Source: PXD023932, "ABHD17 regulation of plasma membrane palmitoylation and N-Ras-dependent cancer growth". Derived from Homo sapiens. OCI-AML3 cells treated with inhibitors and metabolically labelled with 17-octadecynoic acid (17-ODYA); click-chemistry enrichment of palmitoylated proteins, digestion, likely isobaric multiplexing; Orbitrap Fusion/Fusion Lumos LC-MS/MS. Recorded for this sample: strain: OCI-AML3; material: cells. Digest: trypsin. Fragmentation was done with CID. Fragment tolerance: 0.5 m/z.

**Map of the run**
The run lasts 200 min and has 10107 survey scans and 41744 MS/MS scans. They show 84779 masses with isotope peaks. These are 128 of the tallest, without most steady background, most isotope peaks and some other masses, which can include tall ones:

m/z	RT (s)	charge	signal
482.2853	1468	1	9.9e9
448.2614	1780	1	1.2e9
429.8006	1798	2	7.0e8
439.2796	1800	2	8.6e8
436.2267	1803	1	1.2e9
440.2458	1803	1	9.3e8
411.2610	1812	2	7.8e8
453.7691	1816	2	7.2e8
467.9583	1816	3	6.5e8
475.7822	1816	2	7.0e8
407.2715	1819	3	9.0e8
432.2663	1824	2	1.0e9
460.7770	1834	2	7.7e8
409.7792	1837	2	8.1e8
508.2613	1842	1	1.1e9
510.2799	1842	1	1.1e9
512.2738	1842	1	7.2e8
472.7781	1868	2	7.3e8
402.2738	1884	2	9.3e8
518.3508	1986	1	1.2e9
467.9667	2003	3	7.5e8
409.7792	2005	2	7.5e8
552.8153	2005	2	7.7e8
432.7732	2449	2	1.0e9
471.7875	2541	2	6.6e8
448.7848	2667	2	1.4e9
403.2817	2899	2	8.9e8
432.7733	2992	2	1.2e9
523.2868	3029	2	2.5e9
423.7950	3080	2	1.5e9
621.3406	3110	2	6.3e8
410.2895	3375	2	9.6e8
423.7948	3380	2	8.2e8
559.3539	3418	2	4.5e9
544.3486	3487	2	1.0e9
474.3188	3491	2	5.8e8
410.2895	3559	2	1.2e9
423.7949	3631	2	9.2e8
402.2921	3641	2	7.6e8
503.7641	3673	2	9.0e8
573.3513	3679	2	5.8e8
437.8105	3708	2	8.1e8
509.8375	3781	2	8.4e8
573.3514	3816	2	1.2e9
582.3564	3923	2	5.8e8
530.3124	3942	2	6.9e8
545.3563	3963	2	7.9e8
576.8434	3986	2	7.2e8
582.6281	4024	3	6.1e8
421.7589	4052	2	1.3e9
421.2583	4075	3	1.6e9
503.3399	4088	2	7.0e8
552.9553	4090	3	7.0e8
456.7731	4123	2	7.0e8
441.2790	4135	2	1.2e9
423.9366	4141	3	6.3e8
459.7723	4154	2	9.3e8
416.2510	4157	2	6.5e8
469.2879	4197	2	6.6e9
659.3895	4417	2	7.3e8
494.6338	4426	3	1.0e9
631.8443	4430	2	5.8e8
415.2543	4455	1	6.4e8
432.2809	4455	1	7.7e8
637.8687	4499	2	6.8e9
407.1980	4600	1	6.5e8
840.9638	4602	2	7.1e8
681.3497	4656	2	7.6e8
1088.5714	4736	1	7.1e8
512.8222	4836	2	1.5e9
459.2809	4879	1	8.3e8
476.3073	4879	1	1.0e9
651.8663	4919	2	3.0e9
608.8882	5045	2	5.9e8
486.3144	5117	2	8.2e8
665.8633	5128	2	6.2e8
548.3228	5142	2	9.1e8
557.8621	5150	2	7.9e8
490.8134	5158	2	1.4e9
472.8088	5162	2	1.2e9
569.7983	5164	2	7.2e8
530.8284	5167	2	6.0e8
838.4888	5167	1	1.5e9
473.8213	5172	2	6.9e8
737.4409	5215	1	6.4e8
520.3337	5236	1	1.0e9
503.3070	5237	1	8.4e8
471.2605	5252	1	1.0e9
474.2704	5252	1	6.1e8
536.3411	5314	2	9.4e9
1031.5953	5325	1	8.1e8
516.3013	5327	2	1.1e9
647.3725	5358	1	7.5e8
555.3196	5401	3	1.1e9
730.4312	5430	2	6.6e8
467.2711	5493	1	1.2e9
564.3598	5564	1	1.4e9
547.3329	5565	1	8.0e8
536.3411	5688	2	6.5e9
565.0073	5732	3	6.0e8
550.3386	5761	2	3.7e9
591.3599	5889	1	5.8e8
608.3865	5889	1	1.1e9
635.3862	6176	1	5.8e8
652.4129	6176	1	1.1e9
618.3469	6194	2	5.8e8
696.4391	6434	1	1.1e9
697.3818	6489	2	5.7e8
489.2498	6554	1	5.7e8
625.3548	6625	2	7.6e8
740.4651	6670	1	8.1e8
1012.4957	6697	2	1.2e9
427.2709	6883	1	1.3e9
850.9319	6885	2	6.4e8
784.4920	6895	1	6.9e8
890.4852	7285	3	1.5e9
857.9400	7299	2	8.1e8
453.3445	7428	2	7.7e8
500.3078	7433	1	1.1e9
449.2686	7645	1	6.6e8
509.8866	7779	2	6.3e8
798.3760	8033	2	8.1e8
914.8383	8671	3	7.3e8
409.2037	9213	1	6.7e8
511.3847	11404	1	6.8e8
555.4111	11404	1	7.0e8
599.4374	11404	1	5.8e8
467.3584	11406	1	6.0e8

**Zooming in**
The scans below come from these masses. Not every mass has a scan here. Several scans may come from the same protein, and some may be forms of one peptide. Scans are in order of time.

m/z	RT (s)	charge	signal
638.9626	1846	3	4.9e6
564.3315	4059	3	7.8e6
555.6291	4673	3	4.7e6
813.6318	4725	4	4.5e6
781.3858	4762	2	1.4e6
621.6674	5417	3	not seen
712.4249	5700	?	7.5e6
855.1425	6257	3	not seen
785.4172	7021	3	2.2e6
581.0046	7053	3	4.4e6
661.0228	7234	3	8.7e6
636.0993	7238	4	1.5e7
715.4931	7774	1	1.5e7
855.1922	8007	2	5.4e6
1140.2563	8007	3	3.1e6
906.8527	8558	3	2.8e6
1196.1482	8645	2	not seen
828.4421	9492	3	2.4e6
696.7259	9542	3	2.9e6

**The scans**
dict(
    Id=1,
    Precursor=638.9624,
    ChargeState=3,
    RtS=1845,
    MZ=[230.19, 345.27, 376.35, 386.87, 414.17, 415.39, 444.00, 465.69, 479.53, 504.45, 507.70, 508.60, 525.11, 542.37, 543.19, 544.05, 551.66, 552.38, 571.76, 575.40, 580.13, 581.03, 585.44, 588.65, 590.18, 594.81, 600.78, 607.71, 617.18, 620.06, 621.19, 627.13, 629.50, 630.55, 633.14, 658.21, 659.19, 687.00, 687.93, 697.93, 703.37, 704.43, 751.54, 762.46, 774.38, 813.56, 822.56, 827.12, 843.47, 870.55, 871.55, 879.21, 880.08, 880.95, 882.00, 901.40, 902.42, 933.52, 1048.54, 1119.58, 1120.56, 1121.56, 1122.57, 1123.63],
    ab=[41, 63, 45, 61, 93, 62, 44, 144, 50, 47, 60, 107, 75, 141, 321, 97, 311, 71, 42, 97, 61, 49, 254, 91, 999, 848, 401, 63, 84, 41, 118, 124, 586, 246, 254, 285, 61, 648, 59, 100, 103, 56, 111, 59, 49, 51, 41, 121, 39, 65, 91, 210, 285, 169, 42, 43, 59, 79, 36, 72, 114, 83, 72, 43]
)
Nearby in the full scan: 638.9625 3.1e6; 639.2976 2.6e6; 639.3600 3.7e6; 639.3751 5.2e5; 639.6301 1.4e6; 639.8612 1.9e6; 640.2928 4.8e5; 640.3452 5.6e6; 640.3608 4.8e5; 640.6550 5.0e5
What it could be:
#1 (tmt)-K(tmt)GQGGAGAGDDEEED + a sodium ion in place of a proton (+21.982 Da) (site open), probability 0.90
Protein: Small ribosomal subunit protein uS4 (RPS9, P46781)
Ions assigned: y3 (414.17), y4 (543.19), y5 (658.21), y8 (901.40), b3++ (386.87), b5++ (444.00), b9++ (571.76), b10++ (629.50), b11++ (687.00), b12++ (751.54), y4-H2O (525.11), b14-H2O++ (871.55), parent-H2O+++ (633.14), y4 isotope (544.05), y5 isotope (659.19)

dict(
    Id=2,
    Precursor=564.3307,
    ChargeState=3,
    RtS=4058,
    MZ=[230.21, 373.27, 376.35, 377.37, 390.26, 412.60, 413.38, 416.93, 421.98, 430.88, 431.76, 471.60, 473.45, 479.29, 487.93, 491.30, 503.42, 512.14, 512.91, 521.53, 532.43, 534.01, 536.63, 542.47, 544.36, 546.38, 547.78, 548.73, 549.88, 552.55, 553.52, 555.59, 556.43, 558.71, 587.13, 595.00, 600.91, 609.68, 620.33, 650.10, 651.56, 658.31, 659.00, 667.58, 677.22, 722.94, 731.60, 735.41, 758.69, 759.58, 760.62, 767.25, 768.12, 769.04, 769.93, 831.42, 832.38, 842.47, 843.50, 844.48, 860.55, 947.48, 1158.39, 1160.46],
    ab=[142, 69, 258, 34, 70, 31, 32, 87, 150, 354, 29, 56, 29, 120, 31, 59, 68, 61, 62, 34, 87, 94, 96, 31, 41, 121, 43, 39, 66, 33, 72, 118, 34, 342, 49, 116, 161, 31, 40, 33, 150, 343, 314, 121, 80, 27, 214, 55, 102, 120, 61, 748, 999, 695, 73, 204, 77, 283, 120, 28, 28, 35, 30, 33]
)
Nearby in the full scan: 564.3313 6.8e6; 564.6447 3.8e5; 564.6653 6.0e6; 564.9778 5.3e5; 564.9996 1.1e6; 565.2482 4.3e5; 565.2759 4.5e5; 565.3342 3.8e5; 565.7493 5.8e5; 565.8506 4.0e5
What it could be:
#1 (tmt)-C(cam)IK(tmt)PNEDK(tmt), probability 0.99
Protein: Unconventional myosin-Ig (MYO1G, B0I1T2)
Ions assigned: y1 (376.35), y2 (491.30), y3 (620.33), y5 (831.42), y6++ (595.00), y7++ (651.56), b1 (390.26), b2 (503.42), b3 (860.55), b3++ (430.88), b4++ (479.29), b5++ (536.63), b6++ (600.91), b7++ (658.31), b3-H2O (842.47), parent-H2O+++ (558.71), y1 isotope (377.37), y5 isotope (832.38), b3-H2O isotope (843.50)

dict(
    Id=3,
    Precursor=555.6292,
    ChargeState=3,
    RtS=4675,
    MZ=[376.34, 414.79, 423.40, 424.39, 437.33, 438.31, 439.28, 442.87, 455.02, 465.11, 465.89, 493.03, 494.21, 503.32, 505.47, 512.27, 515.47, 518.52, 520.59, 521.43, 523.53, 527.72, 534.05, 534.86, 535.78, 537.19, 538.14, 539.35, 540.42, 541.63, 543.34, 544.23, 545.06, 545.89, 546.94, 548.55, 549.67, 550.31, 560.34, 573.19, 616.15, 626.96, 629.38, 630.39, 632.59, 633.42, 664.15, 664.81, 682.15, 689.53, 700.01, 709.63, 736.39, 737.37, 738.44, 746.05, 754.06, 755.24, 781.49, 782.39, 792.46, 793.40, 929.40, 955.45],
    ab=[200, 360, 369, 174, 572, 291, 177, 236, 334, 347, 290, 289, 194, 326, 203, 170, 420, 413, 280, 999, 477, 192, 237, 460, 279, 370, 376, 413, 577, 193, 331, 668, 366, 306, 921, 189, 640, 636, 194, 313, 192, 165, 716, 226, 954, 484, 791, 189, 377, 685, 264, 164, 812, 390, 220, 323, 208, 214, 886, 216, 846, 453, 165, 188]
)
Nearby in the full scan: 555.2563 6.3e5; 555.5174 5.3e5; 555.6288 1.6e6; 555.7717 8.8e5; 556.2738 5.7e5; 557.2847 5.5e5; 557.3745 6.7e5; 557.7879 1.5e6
What it could be:
#1 (tmt)-TYNQHYNNLLR, probability 0.99
Protein: Stimulator of interferon genes protein (STING1, Q86WV6)
Ions assigned: y4 (515.47), y5 (629.38), y6 (792.46), y7 (929.40), b4 (736.39), b5++ (437.33), b9++ (689.53), b10++ (746.05), parent-H2O+++ (549.67), y5 isotope (630.39), b4 isotope (737.37), y6 isotope (793.40)

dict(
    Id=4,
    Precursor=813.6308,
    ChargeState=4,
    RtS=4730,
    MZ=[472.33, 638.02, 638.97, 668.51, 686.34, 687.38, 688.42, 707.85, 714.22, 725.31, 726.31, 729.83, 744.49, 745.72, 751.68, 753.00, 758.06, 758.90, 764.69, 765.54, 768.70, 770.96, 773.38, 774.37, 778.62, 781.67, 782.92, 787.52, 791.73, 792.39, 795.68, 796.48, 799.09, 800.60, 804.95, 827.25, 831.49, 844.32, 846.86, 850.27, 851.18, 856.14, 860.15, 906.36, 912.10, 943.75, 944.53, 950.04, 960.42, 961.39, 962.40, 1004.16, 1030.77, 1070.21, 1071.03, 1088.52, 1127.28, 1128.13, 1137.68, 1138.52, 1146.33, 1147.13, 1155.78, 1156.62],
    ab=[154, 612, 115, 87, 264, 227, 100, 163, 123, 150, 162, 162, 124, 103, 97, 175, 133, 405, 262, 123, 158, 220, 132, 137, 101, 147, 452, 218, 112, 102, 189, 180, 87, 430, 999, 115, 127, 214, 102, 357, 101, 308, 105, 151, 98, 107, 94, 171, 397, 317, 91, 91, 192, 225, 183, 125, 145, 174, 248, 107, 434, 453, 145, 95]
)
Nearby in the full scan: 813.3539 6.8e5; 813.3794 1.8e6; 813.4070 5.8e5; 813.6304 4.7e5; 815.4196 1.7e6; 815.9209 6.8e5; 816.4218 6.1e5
What it could be:
#1 (tmt)-EQAEGSEPTSGTEGPEHSVNGPASPALNQGS via the M+1 peak, probability 0.85
Protein: Receptor-type tyrosine-protein phosphatase C (PTPRC, P08575)
Ions assigned: y7 (686.34), y8 (773.38), y9 (844.32), y16++ (782.92), y18++ (860.15), y24++ (1146.33), b5 (744.49), b7 (960.42), b19++ (1070.21), b20++ (1127.28), b21++ (1155.78), b5-H2O (726.31), b6 or y17++ (831.49)

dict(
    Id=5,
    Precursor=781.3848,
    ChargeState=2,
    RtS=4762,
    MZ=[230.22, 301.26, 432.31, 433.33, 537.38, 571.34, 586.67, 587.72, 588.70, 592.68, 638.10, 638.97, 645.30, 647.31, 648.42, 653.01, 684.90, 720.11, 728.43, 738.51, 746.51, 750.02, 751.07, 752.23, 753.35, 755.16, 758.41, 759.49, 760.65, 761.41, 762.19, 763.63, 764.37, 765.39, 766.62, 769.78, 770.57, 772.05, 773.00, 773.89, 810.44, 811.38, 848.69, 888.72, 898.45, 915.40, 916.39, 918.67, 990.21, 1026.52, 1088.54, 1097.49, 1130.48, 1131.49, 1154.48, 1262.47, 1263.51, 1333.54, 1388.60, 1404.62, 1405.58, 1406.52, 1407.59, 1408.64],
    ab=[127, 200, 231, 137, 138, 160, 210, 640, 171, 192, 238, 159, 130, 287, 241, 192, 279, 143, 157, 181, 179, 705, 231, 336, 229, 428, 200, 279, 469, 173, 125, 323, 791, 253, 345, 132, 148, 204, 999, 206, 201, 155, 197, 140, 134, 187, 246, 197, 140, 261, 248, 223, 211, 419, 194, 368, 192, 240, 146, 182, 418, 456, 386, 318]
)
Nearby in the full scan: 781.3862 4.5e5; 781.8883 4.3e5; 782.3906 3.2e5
What it could be:
#1 (tmt)-AMSQYSQAGFSR, probability 0.35
Protein: Stimulator of interferon genes protein (STING1, Q86WV6), if the peptide is right
Ions assigned: y5 (537.38), y7 (752.23), y8 (915.40), y10 (1130.48), b1 (301.26), b2 (432.31), b4 (647.31), b5 (810.44), y8-NH3 (898.45), y9-NH3 (1026.52)

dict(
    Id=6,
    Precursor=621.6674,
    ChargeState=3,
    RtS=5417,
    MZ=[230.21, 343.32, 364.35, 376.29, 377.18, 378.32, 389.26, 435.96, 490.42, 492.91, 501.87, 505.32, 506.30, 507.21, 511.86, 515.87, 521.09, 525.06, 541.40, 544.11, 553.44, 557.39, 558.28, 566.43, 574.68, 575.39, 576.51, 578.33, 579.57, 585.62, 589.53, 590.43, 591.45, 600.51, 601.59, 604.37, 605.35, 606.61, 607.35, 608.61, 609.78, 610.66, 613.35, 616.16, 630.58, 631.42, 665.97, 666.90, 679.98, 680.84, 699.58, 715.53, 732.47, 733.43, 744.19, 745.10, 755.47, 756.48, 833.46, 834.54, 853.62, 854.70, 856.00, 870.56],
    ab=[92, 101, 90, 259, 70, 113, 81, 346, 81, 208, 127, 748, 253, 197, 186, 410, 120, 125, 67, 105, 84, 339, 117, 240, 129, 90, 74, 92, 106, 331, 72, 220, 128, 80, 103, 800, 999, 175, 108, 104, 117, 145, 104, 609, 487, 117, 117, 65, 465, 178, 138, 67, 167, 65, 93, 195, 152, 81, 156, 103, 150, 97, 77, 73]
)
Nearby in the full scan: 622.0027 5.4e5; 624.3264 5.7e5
What it could be:
#1 (tmt)-FQLHDC(cam)TQVEK(tmt), probability 0.99
Protein: Receptor-type tyrosine-protein phosphatase C (PTPRC, P08575)
Ions assigned: y1 (376.29), y3 (604.37), y4 (732.47), y5 (833.46), b4 (755.47), b4++ (378.32), b5 (870.56), b5++ (435.96), b6++ (515.87), b7++ (566.43), b8++ (630.58), y4-NH3 (715.53), b3-H2O (600.51), b7-H2O++ (557.39), a3 (590.43), y2 or b2 (505.32), y9++ or b9++ (679.98), y10++ or b10++ (744.19), y4 isotope (733.43), b4 isotope (756.48), y5 isotope (834.54)

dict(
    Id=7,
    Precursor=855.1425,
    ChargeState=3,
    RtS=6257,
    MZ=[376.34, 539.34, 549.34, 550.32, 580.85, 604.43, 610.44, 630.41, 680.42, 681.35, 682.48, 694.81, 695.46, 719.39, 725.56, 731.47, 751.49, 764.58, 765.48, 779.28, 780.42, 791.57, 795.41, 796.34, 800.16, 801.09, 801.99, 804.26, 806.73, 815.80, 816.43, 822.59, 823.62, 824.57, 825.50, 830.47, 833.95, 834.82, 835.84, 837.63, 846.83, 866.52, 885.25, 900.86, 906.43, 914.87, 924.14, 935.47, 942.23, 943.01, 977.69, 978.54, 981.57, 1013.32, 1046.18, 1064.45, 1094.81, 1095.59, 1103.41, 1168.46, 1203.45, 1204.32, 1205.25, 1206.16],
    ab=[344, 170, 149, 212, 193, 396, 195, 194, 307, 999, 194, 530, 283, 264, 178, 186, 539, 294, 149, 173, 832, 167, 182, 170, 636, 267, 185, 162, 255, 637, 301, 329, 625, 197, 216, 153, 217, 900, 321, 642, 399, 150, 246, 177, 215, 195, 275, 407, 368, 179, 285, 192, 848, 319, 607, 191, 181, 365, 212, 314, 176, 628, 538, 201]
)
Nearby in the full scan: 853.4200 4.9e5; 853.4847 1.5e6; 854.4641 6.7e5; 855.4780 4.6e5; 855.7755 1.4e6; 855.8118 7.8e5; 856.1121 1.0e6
What it could be:
#1 (tmt)-ELYERPPHLYAVANAAYK(tmt), probability 0.99
Protein: Unconventional myosin-Ig (MYO1G, B0I1T2)
Ions assigned: y1 (376.34), y2 (539.34), y3 (610.44), y4 (681.35), y5 (795.41), y6 (866.52), y11++ (725.56), y13++ (822.59), y14++ (900.86), y17++ (1103.41), b11++ (800.16), b13++ (885.25), b14++ (942.23), b15++ (977.69), b16++ (1013.32), b17++ (1094.81), b10++ or b4 (764.58), y4 isotope (682.48)

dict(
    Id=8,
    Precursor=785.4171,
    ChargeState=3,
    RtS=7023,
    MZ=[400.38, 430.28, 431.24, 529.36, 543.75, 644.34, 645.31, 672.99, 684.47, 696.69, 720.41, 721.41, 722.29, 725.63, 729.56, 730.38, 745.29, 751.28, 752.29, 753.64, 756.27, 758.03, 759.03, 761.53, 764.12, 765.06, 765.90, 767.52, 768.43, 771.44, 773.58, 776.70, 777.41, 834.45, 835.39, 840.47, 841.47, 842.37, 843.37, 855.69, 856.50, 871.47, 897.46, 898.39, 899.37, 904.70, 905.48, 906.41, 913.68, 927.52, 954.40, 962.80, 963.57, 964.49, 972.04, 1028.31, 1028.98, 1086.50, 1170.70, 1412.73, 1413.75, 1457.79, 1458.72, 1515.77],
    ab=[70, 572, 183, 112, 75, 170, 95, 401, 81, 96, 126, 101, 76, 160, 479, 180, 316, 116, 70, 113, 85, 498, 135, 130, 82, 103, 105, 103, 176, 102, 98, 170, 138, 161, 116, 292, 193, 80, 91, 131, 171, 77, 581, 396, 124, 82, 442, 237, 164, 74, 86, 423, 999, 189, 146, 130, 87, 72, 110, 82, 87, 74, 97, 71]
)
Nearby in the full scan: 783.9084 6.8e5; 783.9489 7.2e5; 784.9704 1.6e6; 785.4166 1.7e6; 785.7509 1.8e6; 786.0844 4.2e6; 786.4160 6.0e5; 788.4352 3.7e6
What it could be:
#1 (tmt)-YGGDVLAGPGGGGGLGPVDVPSAR, probability 0.90
Protein: Proton-coupled zinc antiporter SLC30A5 (SLC30A5, Q8TAD4)
Ions assigned: y4 (430.28), y5 (529.36), y6 (644.34), y8 (840.47), y9 (897.46), y17++ (725.63), b6 (834.45), b7 (905.48), b14++ (672.99), b15 (1457.79), b15++ (729.56), b16++ (758.03), b19++ (913.68), b20++ (962.80), b15-H2O++ (720.41), b19-H2O++ (904.70), y4 isotope (431.24), y6 isotope (645.31), y8 isotope (841.47), y9 isotope (898.39), b7 isotope (906.41)

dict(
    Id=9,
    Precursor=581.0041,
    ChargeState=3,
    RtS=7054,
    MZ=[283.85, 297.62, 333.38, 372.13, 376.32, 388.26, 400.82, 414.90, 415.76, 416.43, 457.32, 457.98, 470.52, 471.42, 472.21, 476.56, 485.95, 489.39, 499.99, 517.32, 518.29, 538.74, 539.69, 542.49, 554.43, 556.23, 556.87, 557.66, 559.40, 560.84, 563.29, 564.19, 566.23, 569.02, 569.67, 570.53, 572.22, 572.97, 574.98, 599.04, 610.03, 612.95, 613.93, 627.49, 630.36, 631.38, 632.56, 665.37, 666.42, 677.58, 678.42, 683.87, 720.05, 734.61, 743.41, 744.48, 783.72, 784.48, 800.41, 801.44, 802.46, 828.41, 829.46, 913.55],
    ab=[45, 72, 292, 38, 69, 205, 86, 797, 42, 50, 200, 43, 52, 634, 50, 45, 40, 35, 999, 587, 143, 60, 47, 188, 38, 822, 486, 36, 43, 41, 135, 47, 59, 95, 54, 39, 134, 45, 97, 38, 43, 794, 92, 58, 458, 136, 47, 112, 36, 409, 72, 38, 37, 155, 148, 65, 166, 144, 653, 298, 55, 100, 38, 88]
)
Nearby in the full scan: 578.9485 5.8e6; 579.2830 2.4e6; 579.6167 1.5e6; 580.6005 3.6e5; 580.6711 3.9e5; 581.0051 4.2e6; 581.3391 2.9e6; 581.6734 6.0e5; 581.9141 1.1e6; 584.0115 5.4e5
What it could be:
#1 (tmt)-HQVAYLGLLENVR, probability 0.99
Protein: Unconventional myosin-Ig (MYO1G, B0I1T2)
Ions assigned: y3 (388.26), y4 (517.32), y5 (630.36), y6 (743.41), y7 (800.41), y7++ (400.82), y8 (913.55), y8++ (457.32), b3++ (297.62), b4 (665.37), b4++ (333.38), b5 (828.41), b5++ (414.90), b6++ (471.42), b7++ (499.99), b8++ (556.23), b9++ (612.95), b10++ (677.58), b11++ (734.61), y4 isotope (518.29), y5 isotope (631.38), b4 isotope (666.42), y6 isotope (744.48), y7 isotope (801.44), b5 isotope (829.46)

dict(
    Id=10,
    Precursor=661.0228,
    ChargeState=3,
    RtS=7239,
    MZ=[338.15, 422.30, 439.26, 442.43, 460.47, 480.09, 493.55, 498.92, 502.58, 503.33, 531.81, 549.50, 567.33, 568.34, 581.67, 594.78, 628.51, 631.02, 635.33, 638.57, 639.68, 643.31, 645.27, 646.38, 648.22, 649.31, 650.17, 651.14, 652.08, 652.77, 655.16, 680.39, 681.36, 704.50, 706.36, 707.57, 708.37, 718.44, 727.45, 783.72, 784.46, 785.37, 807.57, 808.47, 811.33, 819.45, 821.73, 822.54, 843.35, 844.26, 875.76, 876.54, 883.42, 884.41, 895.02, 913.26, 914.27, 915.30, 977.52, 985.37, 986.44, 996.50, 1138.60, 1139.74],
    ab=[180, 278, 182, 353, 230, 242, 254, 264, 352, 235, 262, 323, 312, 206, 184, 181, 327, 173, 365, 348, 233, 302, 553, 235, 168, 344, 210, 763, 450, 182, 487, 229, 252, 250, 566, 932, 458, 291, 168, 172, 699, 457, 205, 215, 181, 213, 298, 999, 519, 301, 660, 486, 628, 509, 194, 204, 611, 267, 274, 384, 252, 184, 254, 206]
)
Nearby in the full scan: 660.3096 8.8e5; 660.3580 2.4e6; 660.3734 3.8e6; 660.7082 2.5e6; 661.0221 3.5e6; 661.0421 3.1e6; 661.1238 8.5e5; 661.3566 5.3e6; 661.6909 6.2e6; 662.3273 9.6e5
What it could be:
#1 (tmt)-VGELVGVLAAHC(cam)QGEGR, probability 0.99
Protein: Unconventional myosin-Ig (MYO1G, B0I1T2)
Ions assigned: y6 (706.36), y7 (843.35), y7++ (422.30), y8 (914.27), y9 (985.37), y9++ (493.55), b5 (727.45), b6 (784.46), b7 (883.42), b8 (996.50), b8++ (498.92), b10 (1138.60), b11++ (638.57), b12++ (718.44), b14++ (811.33), b15++ (875.76), b16-H2O++ (895.02), parent-H2O+++ (655.16), b6 isotope (785.37), y7 isotope (844.26), y8 isotope (915.30), y9 isotope (986.44), b10 isotope (1139.74)

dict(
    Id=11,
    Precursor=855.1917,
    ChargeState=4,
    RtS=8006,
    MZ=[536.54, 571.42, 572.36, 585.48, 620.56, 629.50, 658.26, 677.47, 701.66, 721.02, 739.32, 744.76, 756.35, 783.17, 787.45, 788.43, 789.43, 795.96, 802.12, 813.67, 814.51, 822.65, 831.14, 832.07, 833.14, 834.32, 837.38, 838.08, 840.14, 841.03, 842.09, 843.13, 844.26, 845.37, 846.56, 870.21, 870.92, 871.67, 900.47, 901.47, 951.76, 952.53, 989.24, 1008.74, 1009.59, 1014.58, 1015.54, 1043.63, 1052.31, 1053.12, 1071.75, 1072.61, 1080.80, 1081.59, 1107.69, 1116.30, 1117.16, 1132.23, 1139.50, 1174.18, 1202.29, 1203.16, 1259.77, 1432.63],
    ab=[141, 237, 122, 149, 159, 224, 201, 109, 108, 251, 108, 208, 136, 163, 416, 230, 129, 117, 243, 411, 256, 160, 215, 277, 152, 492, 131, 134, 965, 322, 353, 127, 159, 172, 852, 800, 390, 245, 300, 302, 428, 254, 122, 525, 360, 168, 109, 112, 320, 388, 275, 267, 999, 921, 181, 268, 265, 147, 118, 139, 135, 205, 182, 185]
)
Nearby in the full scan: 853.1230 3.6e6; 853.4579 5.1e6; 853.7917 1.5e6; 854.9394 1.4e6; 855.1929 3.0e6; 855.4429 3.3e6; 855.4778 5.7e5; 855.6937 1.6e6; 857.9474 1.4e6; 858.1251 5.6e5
What it could be:
#1 (tmt)-VELSEINGDAGSNYINASYIDGFK(tmt)EPR via the M+1 peak, probability 0.90
#2 (tmt)-VELSEIN(deam)GDAGSNYINASYIDGFK(tmt)EPR, probability 0.05
Protein: Receptor-type tyrosine-protein phosphatase C (PTPRC, P08575)
Ions assigned for the first candidate: y9++ (677.47), y12++ (813.67), y13++ (870.21), y14++ (951.76), y15++ (1008.74), y16++ (1052.31), y17++ (1080.80), y18++ (1116.30), y20++ (1202.29), b3 (571.42), b4 (658.26), b5 (787.45), b6 (900.47), b7 (1014.58), b14++ (840.14), b17++ (989.24), b14-H2O++ (831.14), y10++ or y17+++ (721.02), b8 or y17-H2O++ (1071.75), b5 isotope (788.43), b7 isotope (1015.54)

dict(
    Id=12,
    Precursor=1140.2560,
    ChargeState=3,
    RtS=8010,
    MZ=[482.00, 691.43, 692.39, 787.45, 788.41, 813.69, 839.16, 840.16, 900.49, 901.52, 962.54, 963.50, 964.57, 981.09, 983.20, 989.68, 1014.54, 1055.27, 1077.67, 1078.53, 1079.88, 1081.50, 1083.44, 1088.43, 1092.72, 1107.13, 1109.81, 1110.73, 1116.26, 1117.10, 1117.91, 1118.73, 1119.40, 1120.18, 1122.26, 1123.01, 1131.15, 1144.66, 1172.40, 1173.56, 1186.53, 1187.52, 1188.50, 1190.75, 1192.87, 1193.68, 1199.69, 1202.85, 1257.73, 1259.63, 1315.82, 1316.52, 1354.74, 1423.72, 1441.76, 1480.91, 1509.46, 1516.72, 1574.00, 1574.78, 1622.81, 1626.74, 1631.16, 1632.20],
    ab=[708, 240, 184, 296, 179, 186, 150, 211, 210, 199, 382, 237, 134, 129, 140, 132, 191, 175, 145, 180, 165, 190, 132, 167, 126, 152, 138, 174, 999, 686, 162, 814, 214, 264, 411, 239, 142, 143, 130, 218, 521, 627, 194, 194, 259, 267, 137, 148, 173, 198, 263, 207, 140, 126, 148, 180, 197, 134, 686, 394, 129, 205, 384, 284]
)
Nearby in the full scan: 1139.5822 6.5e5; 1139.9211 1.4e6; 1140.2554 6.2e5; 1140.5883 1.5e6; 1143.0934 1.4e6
What it could be:
#1 (tmt)-VELSEINGDAGSNYINASYIDGFK(tmt)EPR via the M+2 peak, probability 0.60
#2 (tmt)-VELSEINGDAGSN(deam)YINASYIDGFK(tmt)EPR via the M+1 peak, probability 0.15
#3 (tmt)-VELSEINGDAGSNYIN(deam)ASYIDGFK(tmt)EPR via the M+1 peak, probability 0.10
Protein: Receptor-type tyrosine-protein phosphatase C (PTPRC, P08575)
Ions assigned for the first candidate: y6 (962.54), y6++ (482.00), y7 (1077.67), y8 (1190.75), y12++ (813.69), y18++ (1116.26), y22++ (1315.82), b5 (787.45), b6 (900.49), b7 (1014.54), b9 (1186.53), b10 (1257.73), b14++ or y21+++ (840.16), y19++ or y8-NH3 (1173.56), y24++ or y10-NH3 (1423.72), b5 isotope (788.41), y6 isotope (963.50)

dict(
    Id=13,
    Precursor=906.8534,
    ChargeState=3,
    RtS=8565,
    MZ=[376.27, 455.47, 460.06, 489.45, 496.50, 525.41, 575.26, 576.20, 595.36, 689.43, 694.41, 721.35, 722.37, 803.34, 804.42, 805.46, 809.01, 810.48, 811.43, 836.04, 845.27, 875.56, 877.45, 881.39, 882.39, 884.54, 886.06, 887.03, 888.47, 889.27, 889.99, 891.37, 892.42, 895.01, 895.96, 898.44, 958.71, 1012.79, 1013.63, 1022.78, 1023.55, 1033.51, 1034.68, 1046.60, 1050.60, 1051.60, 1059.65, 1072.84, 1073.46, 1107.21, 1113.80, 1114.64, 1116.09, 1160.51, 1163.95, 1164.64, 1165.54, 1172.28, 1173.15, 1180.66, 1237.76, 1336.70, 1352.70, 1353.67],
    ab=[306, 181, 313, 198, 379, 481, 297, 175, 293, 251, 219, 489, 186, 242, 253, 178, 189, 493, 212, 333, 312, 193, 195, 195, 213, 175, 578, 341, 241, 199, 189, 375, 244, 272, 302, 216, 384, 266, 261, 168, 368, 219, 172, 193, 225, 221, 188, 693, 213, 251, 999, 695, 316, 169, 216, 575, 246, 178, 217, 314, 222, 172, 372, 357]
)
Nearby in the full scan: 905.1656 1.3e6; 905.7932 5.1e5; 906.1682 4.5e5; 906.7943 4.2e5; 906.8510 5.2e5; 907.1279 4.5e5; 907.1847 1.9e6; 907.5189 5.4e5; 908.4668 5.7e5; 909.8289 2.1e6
What it could be:
#1 (tmt)-AVPLEAVTGLSVTSGGDQLVVLHAR, probability 0.90
Protein: Unconventional myosin-Ig (MYO1G, B0I1T2)
Ions assigned: y5 (595.36), y6 (694.41), y9 (1050.60), y11 (1164.64), y13 (1352.70), b6 (810.48), b7++ (455.47), b10 (1180.66), b6 isotope (811.43), y11 isotope (1165.54), y13 isotope (1353.67)

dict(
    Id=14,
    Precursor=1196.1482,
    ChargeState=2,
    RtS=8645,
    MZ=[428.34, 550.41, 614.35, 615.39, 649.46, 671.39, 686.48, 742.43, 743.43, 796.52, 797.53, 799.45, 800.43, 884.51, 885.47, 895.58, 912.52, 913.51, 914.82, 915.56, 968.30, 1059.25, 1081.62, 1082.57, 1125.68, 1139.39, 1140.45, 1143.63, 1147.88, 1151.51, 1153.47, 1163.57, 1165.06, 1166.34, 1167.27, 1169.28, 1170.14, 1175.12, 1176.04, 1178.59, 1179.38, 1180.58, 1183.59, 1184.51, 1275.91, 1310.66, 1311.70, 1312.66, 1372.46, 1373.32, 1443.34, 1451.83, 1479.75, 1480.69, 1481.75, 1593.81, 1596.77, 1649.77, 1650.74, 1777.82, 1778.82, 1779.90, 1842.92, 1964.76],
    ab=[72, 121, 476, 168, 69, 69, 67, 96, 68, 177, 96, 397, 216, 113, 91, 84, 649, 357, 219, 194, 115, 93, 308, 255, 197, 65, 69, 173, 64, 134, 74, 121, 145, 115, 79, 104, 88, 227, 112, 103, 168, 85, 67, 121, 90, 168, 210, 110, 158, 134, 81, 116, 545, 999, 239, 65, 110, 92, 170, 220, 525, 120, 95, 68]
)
What it could be:
#1 (tmt)-VVADGAGLPGEDWVFVSSK(tmt), probability 0.99
Protein: GDP-L-fucose synthase (GFUS, Q13630)
Ions assigned: y3 (550.41), y4 (649.46), y5 (796.52), y6 (895.58), y7 (1081.62), y11 (1479.75), y13 (1649.77), y15 (1777.82), b2 (428.34), b4 (614.35), b5 (671.39), b6 (742.43), b7 (799.45), b8 (912.52), b12 (1310.66), y8-H2O (1178.59), a8 (884.51), b4 isotope (615.39), y5 isotope (797.53), b7 isotope (800.43), b8 isotope (913.51), y7 isotope (1082.57)

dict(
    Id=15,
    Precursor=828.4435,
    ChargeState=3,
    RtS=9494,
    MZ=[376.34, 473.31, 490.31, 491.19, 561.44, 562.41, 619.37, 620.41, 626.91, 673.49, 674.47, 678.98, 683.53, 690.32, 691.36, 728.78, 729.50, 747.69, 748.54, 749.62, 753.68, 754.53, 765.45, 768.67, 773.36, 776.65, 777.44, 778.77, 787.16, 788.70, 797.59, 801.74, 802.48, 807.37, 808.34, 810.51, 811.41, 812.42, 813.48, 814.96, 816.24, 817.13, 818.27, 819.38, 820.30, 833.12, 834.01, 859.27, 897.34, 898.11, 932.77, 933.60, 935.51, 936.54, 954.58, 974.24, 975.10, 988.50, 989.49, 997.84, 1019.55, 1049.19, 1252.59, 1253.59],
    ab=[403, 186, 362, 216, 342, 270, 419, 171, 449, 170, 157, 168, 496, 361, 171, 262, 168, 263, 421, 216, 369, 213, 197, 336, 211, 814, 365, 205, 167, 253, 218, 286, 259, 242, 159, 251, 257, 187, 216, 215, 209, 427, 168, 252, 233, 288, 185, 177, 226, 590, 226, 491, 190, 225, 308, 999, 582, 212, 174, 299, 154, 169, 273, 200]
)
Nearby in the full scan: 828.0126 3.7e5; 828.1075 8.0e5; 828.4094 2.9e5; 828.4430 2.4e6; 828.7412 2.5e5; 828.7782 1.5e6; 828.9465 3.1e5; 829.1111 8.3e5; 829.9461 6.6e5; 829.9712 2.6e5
What it could be:
#1 (tmt)-TGTYIGIDAMLEGLEAENK(tmt), probability 0.99
Protein: Receptor-type tyrosine-protein phosphatase C (PTPRC, P08575)
Ions assigned: y1 (376.34), y2 (490.31), y3 (619.37), y4 (690.32), y5 (819.38), b5 (765.45), b7 (935.51), b9++ (561.44), b10 (1252.59), b10++ (626.91), b11++ (683.53), b13++ (776.65), b14++ (833.12), b15++ (897.34), y2-NH3 (473.31), y5-NH3 (802.48), b17++ or y16++ (997.84), y3 isotope (620.41), y4 isotope (691.36), b10 isotope (1253.59)

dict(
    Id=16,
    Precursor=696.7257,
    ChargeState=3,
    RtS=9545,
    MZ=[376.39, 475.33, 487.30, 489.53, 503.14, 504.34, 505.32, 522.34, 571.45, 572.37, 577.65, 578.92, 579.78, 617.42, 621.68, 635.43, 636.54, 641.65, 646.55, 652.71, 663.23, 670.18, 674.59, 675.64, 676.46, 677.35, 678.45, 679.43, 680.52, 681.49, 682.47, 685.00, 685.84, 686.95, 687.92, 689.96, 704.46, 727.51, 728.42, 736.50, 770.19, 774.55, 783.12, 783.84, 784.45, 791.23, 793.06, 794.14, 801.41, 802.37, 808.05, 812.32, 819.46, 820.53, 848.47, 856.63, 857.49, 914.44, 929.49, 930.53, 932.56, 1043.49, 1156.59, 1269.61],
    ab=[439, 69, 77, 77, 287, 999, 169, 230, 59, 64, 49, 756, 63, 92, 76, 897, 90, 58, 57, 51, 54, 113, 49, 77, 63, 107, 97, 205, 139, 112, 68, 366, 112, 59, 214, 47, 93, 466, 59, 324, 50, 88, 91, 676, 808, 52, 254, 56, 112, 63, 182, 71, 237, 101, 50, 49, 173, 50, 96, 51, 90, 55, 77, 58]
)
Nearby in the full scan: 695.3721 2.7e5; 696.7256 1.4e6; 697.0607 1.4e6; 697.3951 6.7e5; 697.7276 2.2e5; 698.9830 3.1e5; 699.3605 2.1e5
What it could be:
#1 (tmt)-DDIDLQNLIDSLQK(tmt), probability 0.99
Protein: Tetraspanin-14 (TSPAN14, Q8NG11)
Ions assigned: y1 (376.39), y2 (504.34), y3 (617.42), y4 (704.46), y5 (819.46), y6 (932.56), b5 (801.41), b6 (929.49), b7 (1043.49), b7++ (522.34), b8 (1156.59), b8++ (578.92), b9 (1269.61), b9++ (635.43), b11++ (736.50), b12++ (793.06), y2-NH3 (487.30), y8-H2O++ (571.45), b11-H2O++ (727.51), b12-H2O++ (783.84), y2 isotope (505.32), b5 isotope (802.37), y5 isotope (820.53), b6 isotope (930.53)

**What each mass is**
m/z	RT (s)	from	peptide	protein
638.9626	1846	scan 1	(tmt)-K(tmt)GQGGAGAGDDEEED with a sodium ion in place of a proton (+21.982 Da) (unlocalised)	RPS9
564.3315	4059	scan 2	(tmt)-C(cam)IK(tmt)PNEDK(tmt)	MYO1G
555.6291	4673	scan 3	(tmt)-TYNQHYNNLLR	STING1
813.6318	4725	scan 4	(tmt)-EQAEGSEPTSGTEGPEHSVNGPASPALNQGS via the M+1 peak	PTPRC
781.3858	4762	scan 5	(tmt)-AMSQYSQAGFSR (only a guess)	STING1, if the peptide is right
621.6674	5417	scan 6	(tmt)-FQLHDC(cam)TQVEK(tmt)	PTPRC
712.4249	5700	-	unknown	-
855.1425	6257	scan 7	(tmt)-ELYERPPHLYAVANAAYK(tmt)	MYO1G
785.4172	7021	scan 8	(tmt)-YGGDVLAGPGGGGGLGPVDVPSAR	SLC30A5
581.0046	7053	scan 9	(tmt)-HQVAYLGLLENVR	MYO1G
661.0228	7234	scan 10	(tmt)-VGELVGVLAAHC(cam)QGEGR	MYO1G
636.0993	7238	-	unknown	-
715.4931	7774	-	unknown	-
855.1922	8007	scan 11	(tmt)-VELSEINGDAGSNYINASYIDGFK(tmt)EPR via the M+1 peak	PTPRC
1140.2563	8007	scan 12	(tmt)-VELSEINGDAGSNYINASYIDGFK(tmt)EPR via the M+2 peak (uncertain)	PTPRC
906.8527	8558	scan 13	(tmt)-AVPLEAVTGLSVTSGGDQLVVLHAR	MYO1G
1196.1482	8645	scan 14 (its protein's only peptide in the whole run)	(tmt)-VVADGAGLPGEDWVFVSSK(tmt)	GFUS (rests on one peptide)
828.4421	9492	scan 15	(tmt)-TGTYIGIDAMLEGLEAENK(tmt)	PTPRC
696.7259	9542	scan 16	(tmt)-DDIDLQNLIDSLQK(tmt)	TSPAN14

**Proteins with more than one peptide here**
- Scans 2, 7, 9, 10 and 13: 5 peptides of Unconventional myosin-Ig (MYO1G, B0I1T2). These scans cover residues 70-87, 601-608, 620-632, 910-934 and 954-970 of its 1018 residues.
- Scans 4, 6, 11, 12 and 15: 4 peptides of Receptor-type tyrosine-protein phosphatase C (PTPRC, P08575). These scans cover residues 306-316, 694-720, 860-878 and 1276-1306 of its 1306 residues.